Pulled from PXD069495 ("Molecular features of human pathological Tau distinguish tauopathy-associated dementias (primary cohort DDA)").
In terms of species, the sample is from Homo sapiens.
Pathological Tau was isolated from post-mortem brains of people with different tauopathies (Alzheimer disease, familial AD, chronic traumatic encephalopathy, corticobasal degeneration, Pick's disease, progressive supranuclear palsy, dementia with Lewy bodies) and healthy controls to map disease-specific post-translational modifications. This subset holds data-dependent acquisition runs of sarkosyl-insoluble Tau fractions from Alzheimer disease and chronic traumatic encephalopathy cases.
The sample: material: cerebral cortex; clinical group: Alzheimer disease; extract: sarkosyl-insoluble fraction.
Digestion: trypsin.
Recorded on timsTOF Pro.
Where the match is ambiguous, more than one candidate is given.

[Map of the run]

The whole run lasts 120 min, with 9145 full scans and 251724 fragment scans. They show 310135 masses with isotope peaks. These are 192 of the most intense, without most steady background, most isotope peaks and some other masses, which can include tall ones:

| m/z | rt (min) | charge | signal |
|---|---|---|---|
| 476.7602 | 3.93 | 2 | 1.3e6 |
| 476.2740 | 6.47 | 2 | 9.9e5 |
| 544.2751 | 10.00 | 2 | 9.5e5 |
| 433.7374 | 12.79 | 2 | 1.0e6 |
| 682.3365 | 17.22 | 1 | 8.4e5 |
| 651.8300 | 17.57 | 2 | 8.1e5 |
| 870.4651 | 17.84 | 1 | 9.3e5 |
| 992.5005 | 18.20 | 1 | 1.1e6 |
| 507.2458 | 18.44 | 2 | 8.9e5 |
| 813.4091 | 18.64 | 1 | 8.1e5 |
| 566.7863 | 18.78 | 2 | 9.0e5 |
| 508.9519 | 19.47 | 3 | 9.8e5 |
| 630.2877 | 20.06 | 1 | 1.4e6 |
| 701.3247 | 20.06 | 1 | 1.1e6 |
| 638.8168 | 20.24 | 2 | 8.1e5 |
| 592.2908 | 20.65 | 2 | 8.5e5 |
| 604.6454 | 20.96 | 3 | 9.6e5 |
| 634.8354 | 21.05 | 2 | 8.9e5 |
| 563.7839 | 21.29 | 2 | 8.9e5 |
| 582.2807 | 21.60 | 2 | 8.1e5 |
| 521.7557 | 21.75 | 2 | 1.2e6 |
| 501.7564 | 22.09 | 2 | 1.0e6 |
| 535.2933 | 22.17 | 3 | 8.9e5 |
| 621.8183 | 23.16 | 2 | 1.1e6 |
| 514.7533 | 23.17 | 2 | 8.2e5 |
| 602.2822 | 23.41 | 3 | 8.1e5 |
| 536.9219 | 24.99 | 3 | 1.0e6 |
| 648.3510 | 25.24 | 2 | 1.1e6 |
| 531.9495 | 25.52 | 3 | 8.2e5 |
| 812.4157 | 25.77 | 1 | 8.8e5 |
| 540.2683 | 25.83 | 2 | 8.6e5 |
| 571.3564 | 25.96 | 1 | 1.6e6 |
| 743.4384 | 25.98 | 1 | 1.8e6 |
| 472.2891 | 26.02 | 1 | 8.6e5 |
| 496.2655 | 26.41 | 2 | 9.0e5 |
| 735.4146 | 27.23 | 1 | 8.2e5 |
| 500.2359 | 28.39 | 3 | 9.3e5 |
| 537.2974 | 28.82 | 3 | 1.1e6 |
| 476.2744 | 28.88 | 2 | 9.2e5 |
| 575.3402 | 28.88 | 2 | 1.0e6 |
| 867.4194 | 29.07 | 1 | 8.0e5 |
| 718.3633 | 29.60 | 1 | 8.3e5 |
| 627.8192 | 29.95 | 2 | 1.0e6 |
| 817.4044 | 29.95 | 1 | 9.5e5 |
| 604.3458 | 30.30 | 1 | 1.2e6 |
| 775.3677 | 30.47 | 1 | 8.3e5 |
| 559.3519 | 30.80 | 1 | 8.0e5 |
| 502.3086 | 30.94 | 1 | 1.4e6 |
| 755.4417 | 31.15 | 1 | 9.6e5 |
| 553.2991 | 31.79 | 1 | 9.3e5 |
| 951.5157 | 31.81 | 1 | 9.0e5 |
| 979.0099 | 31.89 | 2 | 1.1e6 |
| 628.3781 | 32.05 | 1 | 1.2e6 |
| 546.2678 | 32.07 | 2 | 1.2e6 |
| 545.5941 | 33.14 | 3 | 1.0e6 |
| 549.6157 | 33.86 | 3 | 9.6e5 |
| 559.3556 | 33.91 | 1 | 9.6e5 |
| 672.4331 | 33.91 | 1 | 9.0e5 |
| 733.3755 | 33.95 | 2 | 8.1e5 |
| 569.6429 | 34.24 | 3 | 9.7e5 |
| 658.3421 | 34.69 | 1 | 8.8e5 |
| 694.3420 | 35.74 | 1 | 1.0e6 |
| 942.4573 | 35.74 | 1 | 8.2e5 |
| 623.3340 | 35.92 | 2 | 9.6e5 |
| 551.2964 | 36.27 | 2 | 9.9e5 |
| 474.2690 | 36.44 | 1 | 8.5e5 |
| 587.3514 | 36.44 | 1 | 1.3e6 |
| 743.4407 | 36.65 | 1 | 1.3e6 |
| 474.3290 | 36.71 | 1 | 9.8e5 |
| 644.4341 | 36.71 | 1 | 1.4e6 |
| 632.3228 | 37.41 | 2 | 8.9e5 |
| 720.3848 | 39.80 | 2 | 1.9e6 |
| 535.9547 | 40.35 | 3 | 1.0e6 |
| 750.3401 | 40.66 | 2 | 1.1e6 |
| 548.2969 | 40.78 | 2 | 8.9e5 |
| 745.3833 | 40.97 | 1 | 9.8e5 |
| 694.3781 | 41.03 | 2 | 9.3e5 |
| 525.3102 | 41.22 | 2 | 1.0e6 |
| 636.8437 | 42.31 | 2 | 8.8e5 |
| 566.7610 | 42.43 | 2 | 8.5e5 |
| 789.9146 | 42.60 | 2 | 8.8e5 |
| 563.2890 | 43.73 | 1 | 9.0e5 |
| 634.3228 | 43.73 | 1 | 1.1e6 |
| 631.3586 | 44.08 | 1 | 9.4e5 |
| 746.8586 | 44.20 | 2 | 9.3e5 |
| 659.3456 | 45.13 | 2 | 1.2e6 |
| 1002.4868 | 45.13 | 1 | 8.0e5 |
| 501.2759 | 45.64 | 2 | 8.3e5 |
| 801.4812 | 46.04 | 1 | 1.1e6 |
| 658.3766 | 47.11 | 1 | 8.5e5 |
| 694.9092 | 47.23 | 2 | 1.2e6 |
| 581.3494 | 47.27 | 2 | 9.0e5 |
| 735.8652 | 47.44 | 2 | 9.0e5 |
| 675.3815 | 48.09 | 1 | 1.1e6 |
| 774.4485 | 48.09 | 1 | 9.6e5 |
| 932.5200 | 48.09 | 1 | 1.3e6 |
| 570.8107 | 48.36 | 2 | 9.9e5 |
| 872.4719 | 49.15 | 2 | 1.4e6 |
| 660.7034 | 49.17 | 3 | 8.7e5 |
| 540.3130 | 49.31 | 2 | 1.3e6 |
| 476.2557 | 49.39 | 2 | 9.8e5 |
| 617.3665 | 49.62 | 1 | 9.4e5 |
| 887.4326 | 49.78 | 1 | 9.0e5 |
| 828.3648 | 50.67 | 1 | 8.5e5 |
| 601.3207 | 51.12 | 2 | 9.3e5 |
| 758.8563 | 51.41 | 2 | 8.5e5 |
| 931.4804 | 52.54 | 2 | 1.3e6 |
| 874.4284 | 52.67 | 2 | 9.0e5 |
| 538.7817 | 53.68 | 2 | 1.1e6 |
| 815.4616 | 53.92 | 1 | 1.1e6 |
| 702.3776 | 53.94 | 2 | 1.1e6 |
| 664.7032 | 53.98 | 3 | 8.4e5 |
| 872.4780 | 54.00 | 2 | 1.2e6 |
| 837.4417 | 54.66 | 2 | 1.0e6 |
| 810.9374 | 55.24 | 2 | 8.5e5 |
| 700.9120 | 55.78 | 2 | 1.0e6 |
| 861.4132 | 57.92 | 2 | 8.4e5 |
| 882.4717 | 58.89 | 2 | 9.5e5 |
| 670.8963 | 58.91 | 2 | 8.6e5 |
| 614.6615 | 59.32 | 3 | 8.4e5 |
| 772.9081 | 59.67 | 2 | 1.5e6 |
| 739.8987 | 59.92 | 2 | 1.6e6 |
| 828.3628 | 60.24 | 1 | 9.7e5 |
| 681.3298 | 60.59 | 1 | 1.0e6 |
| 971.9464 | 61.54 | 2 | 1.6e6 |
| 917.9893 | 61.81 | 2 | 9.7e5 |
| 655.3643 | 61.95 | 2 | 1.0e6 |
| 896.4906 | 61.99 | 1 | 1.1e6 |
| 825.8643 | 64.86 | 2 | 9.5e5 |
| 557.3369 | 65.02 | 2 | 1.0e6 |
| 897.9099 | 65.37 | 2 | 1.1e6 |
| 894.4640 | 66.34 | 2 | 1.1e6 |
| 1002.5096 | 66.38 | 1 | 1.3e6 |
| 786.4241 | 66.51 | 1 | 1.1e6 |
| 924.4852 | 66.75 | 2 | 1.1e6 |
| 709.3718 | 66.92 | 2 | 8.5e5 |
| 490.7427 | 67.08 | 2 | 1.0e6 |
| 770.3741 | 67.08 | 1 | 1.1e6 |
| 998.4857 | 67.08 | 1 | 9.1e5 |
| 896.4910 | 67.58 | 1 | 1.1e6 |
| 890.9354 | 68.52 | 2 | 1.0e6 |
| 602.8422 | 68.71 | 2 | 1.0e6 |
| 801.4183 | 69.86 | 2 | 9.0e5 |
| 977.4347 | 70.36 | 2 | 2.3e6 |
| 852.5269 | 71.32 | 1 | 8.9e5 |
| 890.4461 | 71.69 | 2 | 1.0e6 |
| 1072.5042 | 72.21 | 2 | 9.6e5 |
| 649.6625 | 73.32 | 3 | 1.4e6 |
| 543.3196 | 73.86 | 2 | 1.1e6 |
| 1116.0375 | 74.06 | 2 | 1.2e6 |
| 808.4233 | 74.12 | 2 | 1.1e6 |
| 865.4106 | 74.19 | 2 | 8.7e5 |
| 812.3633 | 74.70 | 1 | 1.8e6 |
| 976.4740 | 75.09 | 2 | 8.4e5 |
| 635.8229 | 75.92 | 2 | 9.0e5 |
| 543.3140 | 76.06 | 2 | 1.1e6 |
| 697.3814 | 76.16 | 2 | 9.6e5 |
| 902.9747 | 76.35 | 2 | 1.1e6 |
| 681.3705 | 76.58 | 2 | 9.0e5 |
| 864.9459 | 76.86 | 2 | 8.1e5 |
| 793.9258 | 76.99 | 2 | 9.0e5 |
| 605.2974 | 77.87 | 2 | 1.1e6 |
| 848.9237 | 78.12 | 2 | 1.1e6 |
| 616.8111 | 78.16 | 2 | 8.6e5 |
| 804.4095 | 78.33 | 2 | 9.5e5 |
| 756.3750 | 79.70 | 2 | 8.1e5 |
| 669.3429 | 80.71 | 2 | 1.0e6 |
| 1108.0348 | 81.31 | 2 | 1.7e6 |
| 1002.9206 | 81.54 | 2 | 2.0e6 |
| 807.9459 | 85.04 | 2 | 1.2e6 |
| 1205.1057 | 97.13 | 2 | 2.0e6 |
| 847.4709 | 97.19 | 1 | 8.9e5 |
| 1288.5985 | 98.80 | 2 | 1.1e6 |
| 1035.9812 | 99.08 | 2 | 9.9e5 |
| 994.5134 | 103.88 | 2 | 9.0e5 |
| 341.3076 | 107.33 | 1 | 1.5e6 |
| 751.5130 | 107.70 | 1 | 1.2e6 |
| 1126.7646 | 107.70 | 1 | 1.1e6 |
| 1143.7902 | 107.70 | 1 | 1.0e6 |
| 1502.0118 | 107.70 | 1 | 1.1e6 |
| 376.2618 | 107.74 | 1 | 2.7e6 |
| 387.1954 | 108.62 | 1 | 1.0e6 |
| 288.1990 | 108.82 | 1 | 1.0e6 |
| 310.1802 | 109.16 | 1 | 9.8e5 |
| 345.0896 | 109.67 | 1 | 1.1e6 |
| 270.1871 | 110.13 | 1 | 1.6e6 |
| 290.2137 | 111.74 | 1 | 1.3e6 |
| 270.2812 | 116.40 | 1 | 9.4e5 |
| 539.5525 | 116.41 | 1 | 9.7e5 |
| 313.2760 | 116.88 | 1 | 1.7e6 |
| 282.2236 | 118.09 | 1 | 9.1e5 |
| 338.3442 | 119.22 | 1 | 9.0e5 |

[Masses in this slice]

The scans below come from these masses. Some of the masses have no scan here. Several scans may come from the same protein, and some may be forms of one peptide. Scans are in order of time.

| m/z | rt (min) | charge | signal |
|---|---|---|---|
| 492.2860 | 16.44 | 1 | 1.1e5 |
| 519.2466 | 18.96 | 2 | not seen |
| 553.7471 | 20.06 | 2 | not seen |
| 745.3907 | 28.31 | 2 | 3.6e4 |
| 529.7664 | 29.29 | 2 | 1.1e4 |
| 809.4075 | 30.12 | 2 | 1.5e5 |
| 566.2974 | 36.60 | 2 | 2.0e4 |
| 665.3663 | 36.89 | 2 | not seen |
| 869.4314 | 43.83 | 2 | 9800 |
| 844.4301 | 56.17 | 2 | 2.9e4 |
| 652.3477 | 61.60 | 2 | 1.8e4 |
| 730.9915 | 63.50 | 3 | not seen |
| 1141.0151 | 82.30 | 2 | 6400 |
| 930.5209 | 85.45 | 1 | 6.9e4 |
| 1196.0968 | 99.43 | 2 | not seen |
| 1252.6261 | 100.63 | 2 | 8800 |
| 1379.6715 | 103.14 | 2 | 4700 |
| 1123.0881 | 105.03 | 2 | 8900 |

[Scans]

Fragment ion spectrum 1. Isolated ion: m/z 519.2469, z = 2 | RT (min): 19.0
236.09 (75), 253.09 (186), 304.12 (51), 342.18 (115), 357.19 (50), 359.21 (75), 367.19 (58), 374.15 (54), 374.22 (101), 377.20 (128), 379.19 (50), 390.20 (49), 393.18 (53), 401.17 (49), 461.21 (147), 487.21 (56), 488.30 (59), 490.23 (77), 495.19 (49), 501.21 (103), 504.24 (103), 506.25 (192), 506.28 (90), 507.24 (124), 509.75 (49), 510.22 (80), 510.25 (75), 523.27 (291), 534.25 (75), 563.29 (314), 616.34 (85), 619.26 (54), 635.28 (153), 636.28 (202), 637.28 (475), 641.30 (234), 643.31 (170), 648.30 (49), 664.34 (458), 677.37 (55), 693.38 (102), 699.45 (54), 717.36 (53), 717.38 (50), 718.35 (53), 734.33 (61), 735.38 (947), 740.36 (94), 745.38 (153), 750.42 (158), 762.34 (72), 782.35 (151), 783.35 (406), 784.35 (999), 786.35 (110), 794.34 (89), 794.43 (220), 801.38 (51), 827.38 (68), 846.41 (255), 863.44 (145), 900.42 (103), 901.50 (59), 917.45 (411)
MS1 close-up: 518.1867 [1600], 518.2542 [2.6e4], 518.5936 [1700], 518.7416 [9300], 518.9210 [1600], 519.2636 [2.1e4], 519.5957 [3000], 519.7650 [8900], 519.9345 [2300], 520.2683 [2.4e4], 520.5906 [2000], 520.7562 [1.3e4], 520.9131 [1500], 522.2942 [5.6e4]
Proposed sequence: C(+71.04)QATGFSPR
Confidence: confident, 99%
Interpreted peaks:
342.18,y3-NH3
359.21,y3
374.15,b3
393.18,internal TGFS
506.28,y4
510.25,prec-H2O++
563.29,y5
664.34,y6
717.36,y7-H2O
718.35,y7-NH3
735.38,y7
846.41,y8-NH3
863.44,y8

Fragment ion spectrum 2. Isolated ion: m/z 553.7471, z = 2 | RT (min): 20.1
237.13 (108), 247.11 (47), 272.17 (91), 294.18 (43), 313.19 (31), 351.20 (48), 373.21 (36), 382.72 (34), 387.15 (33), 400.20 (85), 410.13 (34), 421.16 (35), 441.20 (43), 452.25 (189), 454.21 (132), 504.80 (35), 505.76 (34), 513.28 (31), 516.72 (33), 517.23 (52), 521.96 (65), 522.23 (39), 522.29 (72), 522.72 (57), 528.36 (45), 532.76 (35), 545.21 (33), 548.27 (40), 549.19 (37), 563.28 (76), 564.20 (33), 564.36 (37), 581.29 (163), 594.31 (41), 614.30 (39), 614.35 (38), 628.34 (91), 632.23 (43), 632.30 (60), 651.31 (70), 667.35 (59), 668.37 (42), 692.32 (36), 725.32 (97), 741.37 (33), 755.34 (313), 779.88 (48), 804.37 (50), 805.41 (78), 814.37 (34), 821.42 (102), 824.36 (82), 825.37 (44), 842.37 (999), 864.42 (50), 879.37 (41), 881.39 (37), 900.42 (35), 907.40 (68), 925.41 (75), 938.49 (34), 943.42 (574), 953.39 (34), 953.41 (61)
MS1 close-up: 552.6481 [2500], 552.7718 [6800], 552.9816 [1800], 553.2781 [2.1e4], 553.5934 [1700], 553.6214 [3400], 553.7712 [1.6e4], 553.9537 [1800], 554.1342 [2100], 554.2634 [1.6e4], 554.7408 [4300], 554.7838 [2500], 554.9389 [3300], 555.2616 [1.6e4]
Proposed sequence: YTSC(+71.04)ETGFK
Confidence: confident, 99%
Interpreted peaks:
237.13,a2
247.11,b2-H2O
294.18,y2
351.20,y3
452.25,y4
563.28,y5-H2O
581.29,y5
755.34,y6
824.36,y7-H2O
842.37,y7
925.41,y8-H2O
943.42,y8

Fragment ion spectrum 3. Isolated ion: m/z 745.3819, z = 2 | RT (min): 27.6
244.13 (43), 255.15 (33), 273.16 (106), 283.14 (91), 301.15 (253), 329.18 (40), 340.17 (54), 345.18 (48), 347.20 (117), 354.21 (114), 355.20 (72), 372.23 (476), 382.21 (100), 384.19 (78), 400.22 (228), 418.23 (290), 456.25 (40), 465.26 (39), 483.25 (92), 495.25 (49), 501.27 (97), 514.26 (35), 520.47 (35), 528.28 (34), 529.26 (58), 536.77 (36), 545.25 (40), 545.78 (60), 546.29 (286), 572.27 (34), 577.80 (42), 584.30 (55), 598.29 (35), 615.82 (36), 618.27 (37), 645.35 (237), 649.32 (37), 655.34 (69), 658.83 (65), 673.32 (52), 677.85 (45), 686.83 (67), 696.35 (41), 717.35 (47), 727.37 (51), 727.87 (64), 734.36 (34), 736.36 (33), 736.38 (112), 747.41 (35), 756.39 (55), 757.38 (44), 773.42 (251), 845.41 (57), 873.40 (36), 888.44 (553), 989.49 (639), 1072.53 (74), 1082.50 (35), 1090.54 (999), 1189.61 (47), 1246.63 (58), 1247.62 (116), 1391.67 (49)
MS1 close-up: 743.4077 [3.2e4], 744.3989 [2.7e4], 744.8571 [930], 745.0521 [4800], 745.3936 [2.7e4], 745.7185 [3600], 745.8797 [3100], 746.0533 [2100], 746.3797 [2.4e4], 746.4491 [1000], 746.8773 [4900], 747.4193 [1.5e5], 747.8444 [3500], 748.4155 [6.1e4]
Proposed sequence: VGSGVTTDQVQAEAK
Confidence: confident, 99%
Interpreted peaks:
244.13,b3
273.16,a4
283.14,b4-H2O
301.15,b4
329.18,y3-H2O
345.18,internal SGVT
347.20,y3
372.23,a5
382.21,b5-H2O
400.22,b5
418.23,y4
483.25,b6-H2O
495.25,y9++
501.27,b6
528.28,y5-H2O
529.26,y5-NH3
536.77,y10-H2O++
545.78,y10++
546.29,y5
584.30,b7-H2O
645.35,y6
658.83,y13-NH3++
686.83,y14-H2O++
717.35,b8
736.38,prec-H2O++
756.39,y7-NH3
773.42,y7
845.41,b9
888.44,y8
989.49,y9
1072.53,b11
1090.54,y10
1189.61,y11
1246.63,y12

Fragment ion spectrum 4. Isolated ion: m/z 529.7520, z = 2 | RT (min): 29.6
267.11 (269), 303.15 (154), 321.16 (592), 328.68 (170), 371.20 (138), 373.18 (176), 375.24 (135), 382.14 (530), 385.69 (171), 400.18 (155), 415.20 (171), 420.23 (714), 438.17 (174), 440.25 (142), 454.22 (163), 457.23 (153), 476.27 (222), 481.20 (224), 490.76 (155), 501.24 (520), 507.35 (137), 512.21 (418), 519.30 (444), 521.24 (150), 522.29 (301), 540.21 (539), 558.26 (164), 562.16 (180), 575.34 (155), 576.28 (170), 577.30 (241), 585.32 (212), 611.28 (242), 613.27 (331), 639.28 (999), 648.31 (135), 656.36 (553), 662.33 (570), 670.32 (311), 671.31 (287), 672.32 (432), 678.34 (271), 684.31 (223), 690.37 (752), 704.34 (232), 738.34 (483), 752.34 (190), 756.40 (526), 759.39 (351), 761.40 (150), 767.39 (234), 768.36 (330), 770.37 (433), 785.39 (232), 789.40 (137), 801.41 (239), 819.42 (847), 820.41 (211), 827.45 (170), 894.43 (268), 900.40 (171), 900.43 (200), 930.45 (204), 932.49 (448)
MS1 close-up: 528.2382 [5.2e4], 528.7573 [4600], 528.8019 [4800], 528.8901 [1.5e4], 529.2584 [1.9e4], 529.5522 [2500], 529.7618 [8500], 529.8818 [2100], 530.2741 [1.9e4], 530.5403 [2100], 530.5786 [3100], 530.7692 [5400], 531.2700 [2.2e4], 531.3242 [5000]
Proposed sequence: GTDEHVVC(+71.04)K
Confidence: confident, 99%
Interpreted peaks:
321.16,y2
328.68,y5++
382.14,internal DEH
420.23,y3
481.20,internal DEHV
501.24,y8++
512.21,a5
519.30,y4
521.24,prec-NH3++
540.21,b5
611.28,a6
639.28,b6
656.36,y5
738.34,b7
767.39,y6-H2O
768.36,y6-NH3
785.39,y6
900.43,y7

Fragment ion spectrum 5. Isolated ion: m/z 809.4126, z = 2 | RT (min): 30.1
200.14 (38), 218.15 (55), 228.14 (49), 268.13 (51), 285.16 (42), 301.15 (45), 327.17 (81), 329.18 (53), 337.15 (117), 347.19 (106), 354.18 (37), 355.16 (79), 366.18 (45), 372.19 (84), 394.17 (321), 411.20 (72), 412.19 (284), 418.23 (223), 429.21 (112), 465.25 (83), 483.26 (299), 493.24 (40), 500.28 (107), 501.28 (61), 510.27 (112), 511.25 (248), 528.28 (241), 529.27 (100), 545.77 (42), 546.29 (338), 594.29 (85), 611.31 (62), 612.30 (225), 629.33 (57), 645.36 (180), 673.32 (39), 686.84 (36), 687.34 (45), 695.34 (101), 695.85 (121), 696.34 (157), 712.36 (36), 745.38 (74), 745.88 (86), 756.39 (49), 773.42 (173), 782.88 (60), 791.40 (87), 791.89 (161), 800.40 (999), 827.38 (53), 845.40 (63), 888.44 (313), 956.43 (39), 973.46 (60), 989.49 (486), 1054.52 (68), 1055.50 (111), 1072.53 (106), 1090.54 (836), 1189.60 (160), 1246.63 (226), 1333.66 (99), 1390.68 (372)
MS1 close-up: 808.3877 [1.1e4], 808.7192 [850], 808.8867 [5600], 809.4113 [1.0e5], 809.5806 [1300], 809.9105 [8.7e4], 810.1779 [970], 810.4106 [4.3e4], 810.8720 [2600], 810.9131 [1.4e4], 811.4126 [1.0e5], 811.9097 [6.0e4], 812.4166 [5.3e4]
Against scan 3, the neutral mass is about 128.06 Da heavier. The peaks in common include that scan's y6, y7, y8, y9, y10, y10++, y11 and y12. Shifted by that mass: that scan's b3 to 372.19 (b4 here), b4 to 429.21 (b5 here), b5 to 528.28 (b6 here), b6 to 629.33 (b7 here), b8 to 845.40 (b9 here).
Proposed sequence: QVGSGVTTDQVQAEAK
Confidence: confident, 99%
Interpreted peaks:
200.14,a2
218.15,y2
228.14,b2
268.13,b3-NH3
285.16,b3
301.15,internal VGSG
329.18,y3-H2O
347.19,y3
354.18,b4-H2O
355.16,b4-NH3
372.19,b4
411.20,b5-H2O
412.19,b5-NH3
418.23,y4
429.21,b5
500.28,a6
510.27,b6-H2O
511.25,b6-NH3
528.28,b6
545.77,y10++
546.29,y5
611.31,b7-H2O
612.30,b7-NH3
629.33,b7
645.36,y6
686.84,y14-H2O++
687.34,y14-NH3++
695.85,y14++
696.34,y14++ 13C
712.36,b8-H2O
745.38,y15++
745.88,y15++ 13C
756.39,y7-NH3
773.42,y7
800.40,prec-H2O++
827.38,b9-H2O
845.40,b9
888.44,y8
956.43,b10-NH3
973.46,b10
989.49,y9
1054.52,b11-H2O
1055.50,b11-NH3
1072.53,b11
1090.54,y10
1189.60,y11
1246.63,y12
1333.66,y13
1390.68,y14

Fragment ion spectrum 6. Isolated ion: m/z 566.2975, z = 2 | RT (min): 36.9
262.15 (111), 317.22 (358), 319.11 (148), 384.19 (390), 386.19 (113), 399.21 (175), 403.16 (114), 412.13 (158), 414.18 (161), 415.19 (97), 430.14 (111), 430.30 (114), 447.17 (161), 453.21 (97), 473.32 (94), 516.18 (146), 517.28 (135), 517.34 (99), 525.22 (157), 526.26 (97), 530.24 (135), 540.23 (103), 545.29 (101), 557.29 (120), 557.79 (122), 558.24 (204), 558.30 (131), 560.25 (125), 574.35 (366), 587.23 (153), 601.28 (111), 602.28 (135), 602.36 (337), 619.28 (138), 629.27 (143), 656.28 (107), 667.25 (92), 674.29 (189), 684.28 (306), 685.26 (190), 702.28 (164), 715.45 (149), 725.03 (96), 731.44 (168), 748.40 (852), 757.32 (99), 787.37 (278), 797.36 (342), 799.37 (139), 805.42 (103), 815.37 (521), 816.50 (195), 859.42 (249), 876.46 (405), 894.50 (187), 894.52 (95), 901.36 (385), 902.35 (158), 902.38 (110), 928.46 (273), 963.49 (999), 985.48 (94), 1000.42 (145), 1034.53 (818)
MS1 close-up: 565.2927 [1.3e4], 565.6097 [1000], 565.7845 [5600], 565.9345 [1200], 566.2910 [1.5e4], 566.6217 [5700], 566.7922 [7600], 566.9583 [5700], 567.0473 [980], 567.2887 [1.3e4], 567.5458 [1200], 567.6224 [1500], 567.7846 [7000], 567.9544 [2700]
Proposed sequence: PASQC(+71.04)GSLIGK
Confidence: confident, 99%
Interpreted peaks:
317.22,y3
319.11,internal C(+71.04)GS
384.19,b4
430.30,y4
447.17,internal SQC(+71.04)G
517.34,y5
530.24,a5
540.23,b5-H2O
557.29,prec-H2O++
557.79,prec-NH3++
558.24,b5
574.35,y6
674.29,a7
684.28,b7-H2O
685.26,b7-NH3
702.28,b7
748.40,y7
797.36,b8-H2O
815.37,b8
859.42,y8-NH3
876.46,y8
928.46,b9
963.49,y9
985.48,b10
1034.53,y10

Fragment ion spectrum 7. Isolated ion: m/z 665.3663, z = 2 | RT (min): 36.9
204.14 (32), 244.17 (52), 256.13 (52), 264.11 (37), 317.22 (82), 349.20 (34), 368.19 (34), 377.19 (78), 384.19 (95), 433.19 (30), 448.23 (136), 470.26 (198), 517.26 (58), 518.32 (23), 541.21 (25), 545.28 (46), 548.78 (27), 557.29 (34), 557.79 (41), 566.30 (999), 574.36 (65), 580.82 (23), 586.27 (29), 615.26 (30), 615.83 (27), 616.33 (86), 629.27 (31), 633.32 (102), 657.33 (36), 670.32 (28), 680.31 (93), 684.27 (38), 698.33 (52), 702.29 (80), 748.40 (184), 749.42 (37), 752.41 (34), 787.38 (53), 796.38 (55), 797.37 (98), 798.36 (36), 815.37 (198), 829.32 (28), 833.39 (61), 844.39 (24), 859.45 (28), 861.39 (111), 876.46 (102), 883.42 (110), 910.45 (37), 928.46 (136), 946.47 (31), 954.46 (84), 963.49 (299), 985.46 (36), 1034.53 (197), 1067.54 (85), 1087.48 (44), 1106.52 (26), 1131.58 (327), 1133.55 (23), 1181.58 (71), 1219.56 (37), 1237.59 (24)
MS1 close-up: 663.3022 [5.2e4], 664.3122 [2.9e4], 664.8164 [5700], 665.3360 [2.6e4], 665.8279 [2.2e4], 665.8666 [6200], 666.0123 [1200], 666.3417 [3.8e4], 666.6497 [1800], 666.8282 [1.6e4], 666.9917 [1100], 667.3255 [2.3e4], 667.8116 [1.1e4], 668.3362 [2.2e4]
Against scan 6, the neutral mass is about 198.14 Da heavier. Recurring here: scan 6's y3, y6, y7, y8, y9 and y10.
Proposed sequence: VVPASQC(+71.04)GSLIGK
Confidence: confident, 99%
Interpreted peaks:
204.14,y2
256.13,internal PAS
317.22,y3
384.19,internal PASQ
557.29,y11-H2O++
557.79,y11-H2O++ 13C
566.30,y11++
574.36,y6
615.26,internal PASQC(+71.04)G
615.83,y12++
748.40,y7
859.45,y8-NH3
876.46,y8
946.47,y9-NH3
963.49,y9
1034.53,y10
1131.58,y11

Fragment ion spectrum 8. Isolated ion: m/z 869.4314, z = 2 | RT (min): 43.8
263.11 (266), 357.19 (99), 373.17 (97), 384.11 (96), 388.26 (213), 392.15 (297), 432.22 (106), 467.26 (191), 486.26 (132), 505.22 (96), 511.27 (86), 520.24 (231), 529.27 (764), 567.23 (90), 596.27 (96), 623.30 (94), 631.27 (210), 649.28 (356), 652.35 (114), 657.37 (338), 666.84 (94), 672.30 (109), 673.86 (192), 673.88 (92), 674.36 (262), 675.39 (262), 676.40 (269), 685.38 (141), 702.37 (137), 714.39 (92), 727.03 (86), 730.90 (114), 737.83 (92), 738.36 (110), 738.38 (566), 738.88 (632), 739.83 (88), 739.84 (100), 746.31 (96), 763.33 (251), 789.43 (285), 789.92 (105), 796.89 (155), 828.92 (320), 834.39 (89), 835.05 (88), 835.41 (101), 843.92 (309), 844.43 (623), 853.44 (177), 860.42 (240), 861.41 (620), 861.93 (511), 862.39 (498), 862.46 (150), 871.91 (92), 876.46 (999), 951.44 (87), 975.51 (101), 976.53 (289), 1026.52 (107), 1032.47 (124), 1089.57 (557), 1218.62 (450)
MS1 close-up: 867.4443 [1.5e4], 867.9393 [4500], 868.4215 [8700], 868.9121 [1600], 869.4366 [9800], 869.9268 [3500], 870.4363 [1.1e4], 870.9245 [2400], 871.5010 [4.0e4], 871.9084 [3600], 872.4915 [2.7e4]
Proposed sequence: FDEKENVSNC(+71.04)IQLK
Confidence: confident, 99%
Interpreted peaks:
263.11,b2
388.26,y3
392.15,b3
520.24,b4
631.27,b5-H2O
649.28,b5
673.86,y11++
674.36,y11++ 13C
675.39,y5
738.38,y12++
738.88,y12++ 13C
739.83,b12++
746.31,b6-NH3
763.33,b6
789.43,y6
860.42,prec-H2O++
862.39,b7
876.46,y7
1089.57,y9
1218.62,y10

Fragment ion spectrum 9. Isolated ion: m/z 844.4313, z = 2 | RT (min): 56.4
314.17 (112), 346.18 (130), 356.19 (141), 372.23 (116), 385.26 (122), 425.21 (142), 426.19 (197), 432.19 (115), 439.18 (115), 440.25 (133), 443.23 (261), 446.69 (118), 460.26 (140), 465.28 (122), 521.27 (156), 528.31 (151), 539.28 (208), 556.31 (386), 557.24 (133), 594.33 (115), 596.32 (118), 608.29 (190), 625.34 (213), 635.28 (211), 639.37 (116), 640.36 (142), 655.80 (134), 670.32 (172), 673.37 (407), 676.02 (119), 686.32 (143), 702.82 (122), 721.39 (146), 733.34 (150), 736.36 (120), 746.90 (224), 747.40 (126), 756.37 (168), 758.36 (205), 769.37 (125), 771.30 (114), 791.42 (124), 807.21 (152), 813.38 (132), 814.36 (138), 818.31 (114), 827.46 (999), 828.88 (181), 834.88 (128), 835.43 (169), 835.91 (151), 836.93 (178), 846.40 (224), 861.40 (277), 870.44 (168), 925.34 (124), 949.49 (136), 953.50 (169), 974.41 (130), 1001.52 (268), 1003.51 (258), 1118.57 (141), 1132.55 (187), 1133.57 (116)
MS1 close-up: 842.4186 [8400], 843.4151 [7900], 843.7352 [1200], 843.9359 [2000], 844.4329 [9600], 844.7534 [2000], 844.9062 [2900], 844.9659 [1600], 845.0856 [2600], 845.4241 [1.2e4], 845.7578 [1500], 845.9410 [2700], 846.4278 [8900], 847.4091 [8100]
Proposed sequence: LSGANIMC(+71.04)PGLTSPGAK
Confidence: fairly confident, 85%
Interpreted peaks:
356.19,internal GANI
372.23,y4
425.21,b5-H2O
426.19,b5-NH3
443.23,b5
539.28,b6-NH3
556.31,b6
670.32,b7-NH3
827.46,y9
835.43,prec-H2O++
835.91,prec-NH3++
861.40,b8
1001.52,y10
1132.55,y11

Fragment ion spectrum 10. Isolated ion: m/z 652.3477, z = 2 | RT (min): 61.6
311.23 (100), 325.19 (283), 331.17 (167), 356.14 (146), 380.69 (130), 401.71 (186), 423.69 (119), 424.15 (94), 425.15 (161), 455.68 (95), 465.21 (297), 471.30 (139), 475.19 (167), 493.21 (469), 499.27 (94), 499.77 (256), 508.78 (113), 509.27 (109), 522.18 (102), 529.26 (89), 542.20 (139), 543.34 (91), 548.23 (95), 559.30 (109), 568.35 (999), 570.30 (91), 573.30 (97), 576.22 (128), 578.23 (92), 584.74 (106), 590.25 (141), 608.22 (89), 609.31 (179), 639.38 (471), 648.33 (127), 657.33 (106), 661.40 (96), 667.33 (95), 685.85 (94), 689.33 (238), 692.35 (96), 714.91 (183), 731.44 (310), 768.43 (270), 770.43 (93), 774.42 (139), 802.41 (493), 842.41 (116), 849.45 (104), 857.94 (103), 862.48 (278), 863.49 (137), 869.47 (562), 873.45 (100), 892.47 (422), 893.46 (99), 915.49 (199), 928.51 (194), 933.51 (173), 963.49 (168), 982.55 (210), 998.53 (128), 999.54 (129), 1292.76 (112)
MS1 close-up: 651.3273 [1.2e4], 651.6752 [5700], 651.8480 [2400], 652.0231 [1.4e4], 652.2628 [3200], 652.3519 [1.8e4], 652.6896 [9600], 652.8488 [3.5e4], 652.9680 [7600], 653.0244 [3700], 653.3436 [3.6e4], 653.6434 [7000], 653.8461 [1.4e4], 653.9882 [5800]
Proposed sequence: no peptide assigned
Some peaks fit a peptide that may have been co-isolated: VAPEEHPVLLTEAPLNPK, charge 3, m/z 652.03; its peaks: y5 568.35, y6 639.38, y7 768.43, y8 869.47, y9 982.55

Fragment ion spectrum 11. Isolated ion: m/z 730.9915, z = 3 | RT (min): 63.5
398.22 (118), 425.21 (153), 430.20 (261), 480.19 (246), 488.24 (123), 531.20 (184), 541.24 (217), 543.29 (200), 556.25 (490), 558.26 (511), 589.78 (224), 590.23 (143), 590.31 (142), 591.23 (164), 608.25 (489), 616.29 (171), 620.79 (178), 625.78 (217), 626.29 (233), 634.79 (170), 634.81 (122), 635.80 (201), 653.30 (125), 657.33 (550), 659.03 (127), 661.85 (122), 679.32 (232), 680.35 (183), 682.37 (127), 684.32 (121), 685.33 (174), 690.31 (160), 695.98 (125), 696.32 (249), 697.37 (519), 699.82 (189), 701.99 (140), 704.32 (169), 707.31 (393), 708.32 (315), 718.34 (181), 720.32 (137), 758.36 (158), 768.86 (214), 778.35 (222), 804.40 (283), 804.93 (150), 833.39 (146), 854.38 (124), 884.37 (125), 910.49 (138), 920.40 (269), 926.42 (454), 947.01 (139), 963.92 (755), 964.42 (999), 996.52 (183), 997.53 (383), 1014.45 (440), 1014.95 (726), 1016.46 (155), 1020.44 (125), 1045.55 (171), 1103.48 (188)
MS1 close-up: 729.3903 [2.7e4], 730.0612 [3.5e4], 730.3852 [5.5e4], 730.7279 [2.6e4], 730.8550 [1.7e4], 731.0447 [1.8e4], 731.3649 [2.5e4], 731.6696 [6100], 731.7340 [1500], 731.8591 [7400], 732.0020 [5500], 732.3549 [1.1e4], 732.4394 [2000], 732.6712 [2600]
Proposed sequence: YTSC(+71.04)ETGFKDGDLFMSYR
Confidence: confident, 99%
Interpreted peaks:
425.21,y3
556.25,y4
616.29,y10++
718.34,y12++
768.86,y13++
833.39,y14++
920.40,y15++
963.92,y16++
964.42,y16++ 13C
1014.45,y17++
1014.95,y17++ 13C
1103.48,y9

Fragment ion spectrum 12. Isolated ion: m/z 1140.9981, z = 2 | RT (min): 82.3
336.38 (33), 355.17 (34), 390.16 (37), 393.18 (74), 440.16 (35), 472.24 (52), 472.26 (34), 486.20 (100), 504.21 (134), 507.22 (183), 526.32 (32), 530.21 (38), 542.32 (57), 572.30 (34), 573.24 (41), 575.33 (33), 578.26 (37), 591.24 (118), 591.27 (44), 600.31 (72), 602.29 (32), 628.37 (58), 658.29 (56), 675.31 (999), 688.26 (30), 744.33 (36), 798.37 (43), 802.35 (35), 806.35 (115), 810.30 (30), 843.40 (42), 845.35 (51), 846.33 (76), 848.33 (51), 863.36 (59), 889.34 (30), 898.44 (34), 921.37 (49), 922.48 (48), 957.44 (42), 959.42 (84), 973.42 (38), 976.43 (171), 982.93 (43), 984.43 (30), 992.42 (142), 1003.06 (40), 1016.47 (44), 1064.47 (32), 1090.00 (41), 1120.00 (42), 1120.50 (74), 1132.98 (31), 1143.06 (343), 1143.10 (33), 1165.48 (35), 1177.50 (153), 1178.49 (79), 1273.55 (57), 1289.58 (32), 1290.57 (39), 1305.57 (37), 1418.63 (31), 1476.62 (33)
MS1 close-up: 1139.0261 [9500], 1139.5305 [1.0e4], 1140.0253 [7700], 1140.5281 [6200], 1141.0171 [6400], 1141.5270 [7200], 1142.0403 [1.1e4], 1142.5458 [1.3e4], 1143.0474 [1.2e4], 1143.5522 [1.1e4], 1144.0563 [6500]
Proposed sequence: (+43.01)-STSWSDRLQNAADMPANMDK
Confidence: fairly confident, 90%
Interpreted peaks:
393.18,y3
507.22,y4
578.26,y5
658.29,y6-NH3
675.31,y6
806.35,y7
845.35,b7-H2O
846.33,b7-NH3
863.36,b7
921.37,y8
959.42,b8-NH3
973.42,y17-NH3++
992.42,y9
1016.47,y18-H2O++
1177.50,y11
1289.58,b11
1290.57,b11 13C
1305.57,y12
1418.63,y13

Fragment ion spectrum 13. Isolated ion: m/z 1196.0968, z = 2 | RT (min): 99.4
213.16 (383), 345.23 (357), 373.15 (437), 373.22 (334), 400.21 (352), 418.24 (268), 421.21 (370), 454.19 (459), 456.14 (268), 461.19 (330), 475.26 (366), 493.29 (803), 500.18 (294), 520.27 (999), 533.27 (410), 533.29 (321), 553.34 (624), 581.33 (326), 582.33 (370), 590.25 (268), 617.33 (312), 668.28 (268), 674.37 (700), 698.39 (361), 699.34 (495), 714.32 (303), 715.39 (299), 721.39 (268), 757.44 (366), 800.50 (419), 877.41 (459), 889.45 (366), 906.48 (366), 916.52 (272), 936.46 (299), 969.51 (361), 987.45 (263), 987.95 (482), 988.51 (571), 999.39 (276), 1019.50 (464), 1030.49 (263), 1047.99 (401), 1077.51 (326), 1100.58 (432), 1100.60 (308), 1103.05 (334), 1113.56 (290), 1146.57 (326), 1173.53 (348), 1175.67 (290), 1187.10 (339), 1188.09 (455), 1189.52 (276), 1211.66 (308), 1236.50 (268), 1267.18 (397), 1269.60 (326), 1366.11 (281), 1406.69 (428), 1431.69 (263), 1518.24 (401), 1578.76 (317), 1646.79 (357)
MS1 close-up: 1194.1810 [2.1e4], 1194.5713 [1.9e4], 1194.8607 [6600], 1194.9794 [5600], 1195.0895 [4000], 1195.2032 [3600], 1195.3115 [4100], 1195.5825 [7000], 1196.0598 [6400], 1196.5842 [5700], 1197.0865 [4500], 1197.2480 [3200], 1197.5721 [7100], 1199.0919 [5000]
Proposed sequence: VSIGYPQELLSFAYDSTFPTR
Confidence: doubtful, 35%
Alternative assignments: SNYFM(+15.99)PFSAGKRIC(+71.04)VGEGLAR as its M+1 isotope [doubtful, 10%]
The fragments do not clearly separate these candidates.
Interpreted peaks, taking the likeliest candidate:
373.22,y3
520.27,b5
617.33,b6
936.46,y16++
969.51,b9-H2O
1100.60,b10
1103.05,y19++
1146.57,y20++
1187.10,prec-H2O++
1646.79,y14

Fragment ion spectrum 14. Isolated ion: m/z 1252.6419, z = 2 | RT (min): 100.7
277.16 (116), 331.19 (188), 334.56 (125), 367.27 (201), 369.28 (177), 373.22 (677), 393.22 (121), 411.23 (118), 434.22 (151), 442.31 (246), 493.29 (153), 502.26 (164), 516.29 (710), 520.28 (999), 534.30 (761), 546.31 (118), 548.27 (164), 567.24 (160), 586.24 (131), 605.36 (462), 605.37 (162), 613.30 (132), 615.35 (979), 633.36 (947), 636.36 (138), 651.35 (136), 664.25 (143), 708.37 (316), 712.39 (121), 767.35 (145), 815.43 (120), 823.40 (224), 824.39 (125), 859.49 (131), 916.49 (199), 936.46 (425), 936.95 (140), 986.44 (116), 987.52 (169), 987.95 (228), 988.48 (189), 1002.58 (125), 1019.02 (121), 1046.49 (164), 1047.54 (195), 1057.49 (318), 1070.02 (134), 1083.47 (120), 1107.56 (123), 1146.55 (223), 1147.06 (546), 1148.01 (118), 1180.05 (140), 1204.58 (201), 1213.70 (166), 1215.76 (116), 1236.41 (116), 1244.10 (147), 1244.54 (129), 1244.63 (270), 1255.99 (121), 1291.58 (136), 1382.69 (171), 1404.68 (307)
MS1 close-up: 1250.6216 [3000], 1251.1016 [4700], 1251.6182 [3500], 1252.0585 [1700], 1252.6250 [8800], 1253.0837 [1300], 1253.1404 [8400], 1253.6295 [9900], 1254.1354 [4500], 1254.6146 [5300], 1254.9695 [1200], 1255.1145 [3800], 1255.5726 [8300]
Proposed sequence: LVSIGYPQELLSFAYDSTFPTR
Confidence: confident, 99%
Interpreted peaks:
373.22,y3
520.28,y4
615.35,b6-H2O
633.36,b6
708.37,y6
712.39,b7-H2O
823.40,y7
936.46,y16++
986.44,y8
987.52,b9
1046.49,y18++
1057.49,y9
1146.55,y20++
1204.58,y10
1213.70,b11
1244.10,prec-NH3++
1291.58,y11
1404.68,y12

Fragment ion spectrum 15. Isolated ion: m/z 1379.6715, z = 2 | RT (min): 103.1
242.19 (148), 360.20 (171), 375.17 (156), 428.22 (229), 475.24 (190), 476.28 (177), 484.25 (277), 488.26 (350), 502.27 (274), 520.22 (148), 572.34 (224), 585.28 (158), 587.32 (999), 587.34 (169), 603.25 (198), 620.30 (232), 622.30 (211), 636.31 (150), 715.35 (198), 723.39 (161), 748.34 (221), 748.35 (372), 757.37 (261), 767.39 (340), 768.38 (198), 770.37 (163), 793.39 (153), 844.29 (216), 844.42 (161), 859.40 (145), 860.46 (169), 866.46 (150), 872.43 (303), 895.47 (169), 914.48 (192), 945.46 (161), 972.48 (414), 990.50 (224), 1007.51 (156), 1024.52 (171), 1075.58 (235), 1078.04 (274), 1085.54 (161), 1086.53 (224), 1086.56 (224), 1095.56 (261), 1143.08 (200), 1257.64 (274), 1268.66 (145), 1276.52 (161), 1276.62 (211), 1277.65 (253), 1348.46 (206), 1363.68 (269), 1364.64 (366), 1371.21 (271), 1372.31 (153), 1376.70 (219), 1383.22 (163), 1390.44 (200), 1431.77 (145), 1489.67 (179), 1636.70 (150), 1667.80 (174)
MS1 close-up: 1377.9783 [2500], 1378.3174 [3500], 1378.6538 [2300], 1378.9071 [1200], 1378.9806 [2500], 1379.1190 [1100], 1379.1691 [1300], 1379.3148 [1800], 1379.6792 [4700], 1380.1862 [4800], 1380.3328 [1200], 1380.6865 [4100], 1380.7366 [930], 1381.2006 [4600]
Proposed sequence: ESATITC(+71.04)LVTGFSPADVFVQWMQR as its M+1 isotope
Confidence: tentative, 60%
Interpreted peaks:
484.25,b5-H2O
585.28,b6-H2O
620.30,y4
748.35,y5
872.43,b8-H2O
1078.04,y18++
1276.62,b12-H2O
1363.68,b13-H2O
1376.70,y11
1667.80,y14

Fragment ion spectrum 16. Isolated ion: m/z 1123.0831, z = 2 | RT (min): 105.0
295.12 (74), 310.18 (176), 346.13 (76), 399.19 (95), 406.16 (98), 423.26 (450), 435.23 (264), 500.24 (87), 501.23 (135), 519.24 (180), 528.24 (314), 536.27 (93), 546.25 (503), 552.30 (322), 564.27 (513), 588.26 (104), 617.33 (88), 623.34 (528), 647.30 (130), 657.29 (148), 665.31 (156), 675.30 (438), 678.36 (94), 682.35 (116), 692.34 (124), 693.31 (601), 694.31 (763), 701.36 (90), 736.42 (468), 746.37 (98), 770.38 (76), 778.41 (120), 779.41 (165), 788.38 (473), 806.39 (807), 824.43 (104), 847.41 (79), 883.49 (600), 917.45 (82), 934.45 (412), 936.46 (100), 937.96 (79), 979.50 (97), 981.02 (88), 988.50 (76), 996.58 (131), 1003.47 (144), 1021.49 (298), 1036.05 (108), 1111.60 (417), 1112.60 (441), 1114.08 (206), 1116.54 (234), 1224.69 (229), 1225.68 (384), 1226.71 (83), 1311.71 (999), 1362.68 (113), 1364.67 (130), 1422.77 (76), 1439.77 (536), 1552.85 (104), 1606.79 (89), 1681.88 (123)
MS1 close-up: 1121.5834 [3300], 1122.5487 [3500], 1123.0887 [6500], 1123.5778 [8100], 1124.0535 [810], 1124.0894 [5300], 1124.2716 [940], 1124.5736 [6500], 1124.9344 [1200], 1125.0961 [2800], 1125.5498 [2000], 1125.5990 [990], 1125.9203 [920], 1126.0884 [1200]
Proposed sequence: SSLFEELQSLDIFLAELYK
Confidence: confident, 99%
Interpreted peaks:
310.18,y2
406.16,internal FEE
423.26,y3
435.23,b4
500.24,internal EELQ
519.24,internal LFEE
536.27,a5
546.25,b5-H2O
552.30,y4
564.27,b5
623.34,y5
665.31,a6
675.30,b6-H2O
693.31,b6
736.42,y6
788.38,b7-H2O
806.39,b7
883.49,y7
934.45,b8
979.50,y16++
996.58,y8
1003.47,b9-H2O
1021.49,b9
1036.05,y17++
1111.60,y9
1112.60,y9 13C
1114.08,prec-H2O++
1116.54,b10-H2O
1224.69,y10
1311.71,y11
1362.68,b12
1422.77,y12-NH3
1439.77,y12
1552.85,y13
1681.88,y14

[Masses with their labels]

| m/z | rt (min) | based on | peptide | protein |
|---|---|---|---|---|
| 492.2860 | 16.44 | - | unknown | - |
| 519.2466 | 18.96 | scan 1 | C(+71.04)QATGFSPR | IGHM (or a close relative) |
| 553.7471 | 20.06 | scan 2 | YTSC(+71.04)ETGFK | NT5C2 |
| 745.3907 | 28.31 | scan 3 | VGSGVTTDQVQAEAK | IGHM (or a close relative) |
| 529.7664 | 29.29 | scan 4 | GTDEHVVC(+71.04)K | IGHM |
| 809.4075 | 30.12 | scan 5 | QVGSGVTTDQVQAEAK | IGHM (or a close relative) |
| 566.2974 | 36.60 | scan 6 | PASQC(+71.04)GSLIGK | PCBP2 (or a close relative) |
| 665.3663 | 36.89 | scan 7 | VVPASQC(+71.04)GSLIGK | PCBP2 (or a close relative) |
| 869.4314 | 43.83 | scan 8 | FDEKENVSNC(+71.04)IQLK | MCTS1 |
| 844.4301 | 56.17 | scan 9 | LSGANIMC(+71.04)PGLTSPGAK | MCTS1 (or a close relative) |
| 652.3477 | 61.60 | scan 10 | unknown | - |
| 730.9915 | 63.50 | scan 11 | YTSC(+71.04)ETGFKDGDLFMSYR | NT5C2 |
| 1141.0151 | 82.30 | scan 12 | (+43.01)-STSWSDRLQNAADMPANMDK | NT5C2 |
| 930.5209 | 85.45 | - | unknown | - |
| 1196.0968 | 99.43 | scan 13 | VSIGYPQELLSFAYDSTFPTR (only a guess) | NT5C2, if the peptide is right |
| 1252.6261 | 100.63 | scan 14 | LVSIGYPQELLSFAYDSTFPTR | NT5C2 |
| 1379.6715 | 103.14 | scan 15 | ESATITC(+71.04)LVTGFSPADVFVQWMQR as its M+1 isotope (uncertain) | IGHM (or a close relative), if the peptide is right |
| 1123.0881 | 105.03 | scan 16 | SSLFEELQSLDIFLAELYK | NT5C2 |

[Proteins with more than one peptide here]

- Scans 1, 3, 4 and 5: 4 peptides of Immunoglobulin heavy constant mu (IGHM, P01871). These scans cover residues 81-89, 134-142 and 154-169 of its 474 residues. 3 of the peptides could also come from a close relative. Scan 15 may belong here too.
- Scans 2, 11, 12, 14 and 16: 5 peptides of Cytosolic purine 5'-nucleotidase (NT5C2, P49902). These scans cover residues 2-21, 77-98, 178-195 and 386-404 of its 561 residues. Scan 13 may belong here too.
- Scans 6 and 7: 2 peptides of Poly(rC)-binding protein 2 (PCBP2, Q15366). These scans cover residues 103-115 of its 365 residues. Each could also come from a close relative.
- Scans 8 and 9: 2 peptides of Malignant T-cell-amplified sequence 1 (MCTS1, Q9ULC4). These scans cover residues 5-18 and 106-122 of its 181 residues. 1 of the peptides could also come from a close relative.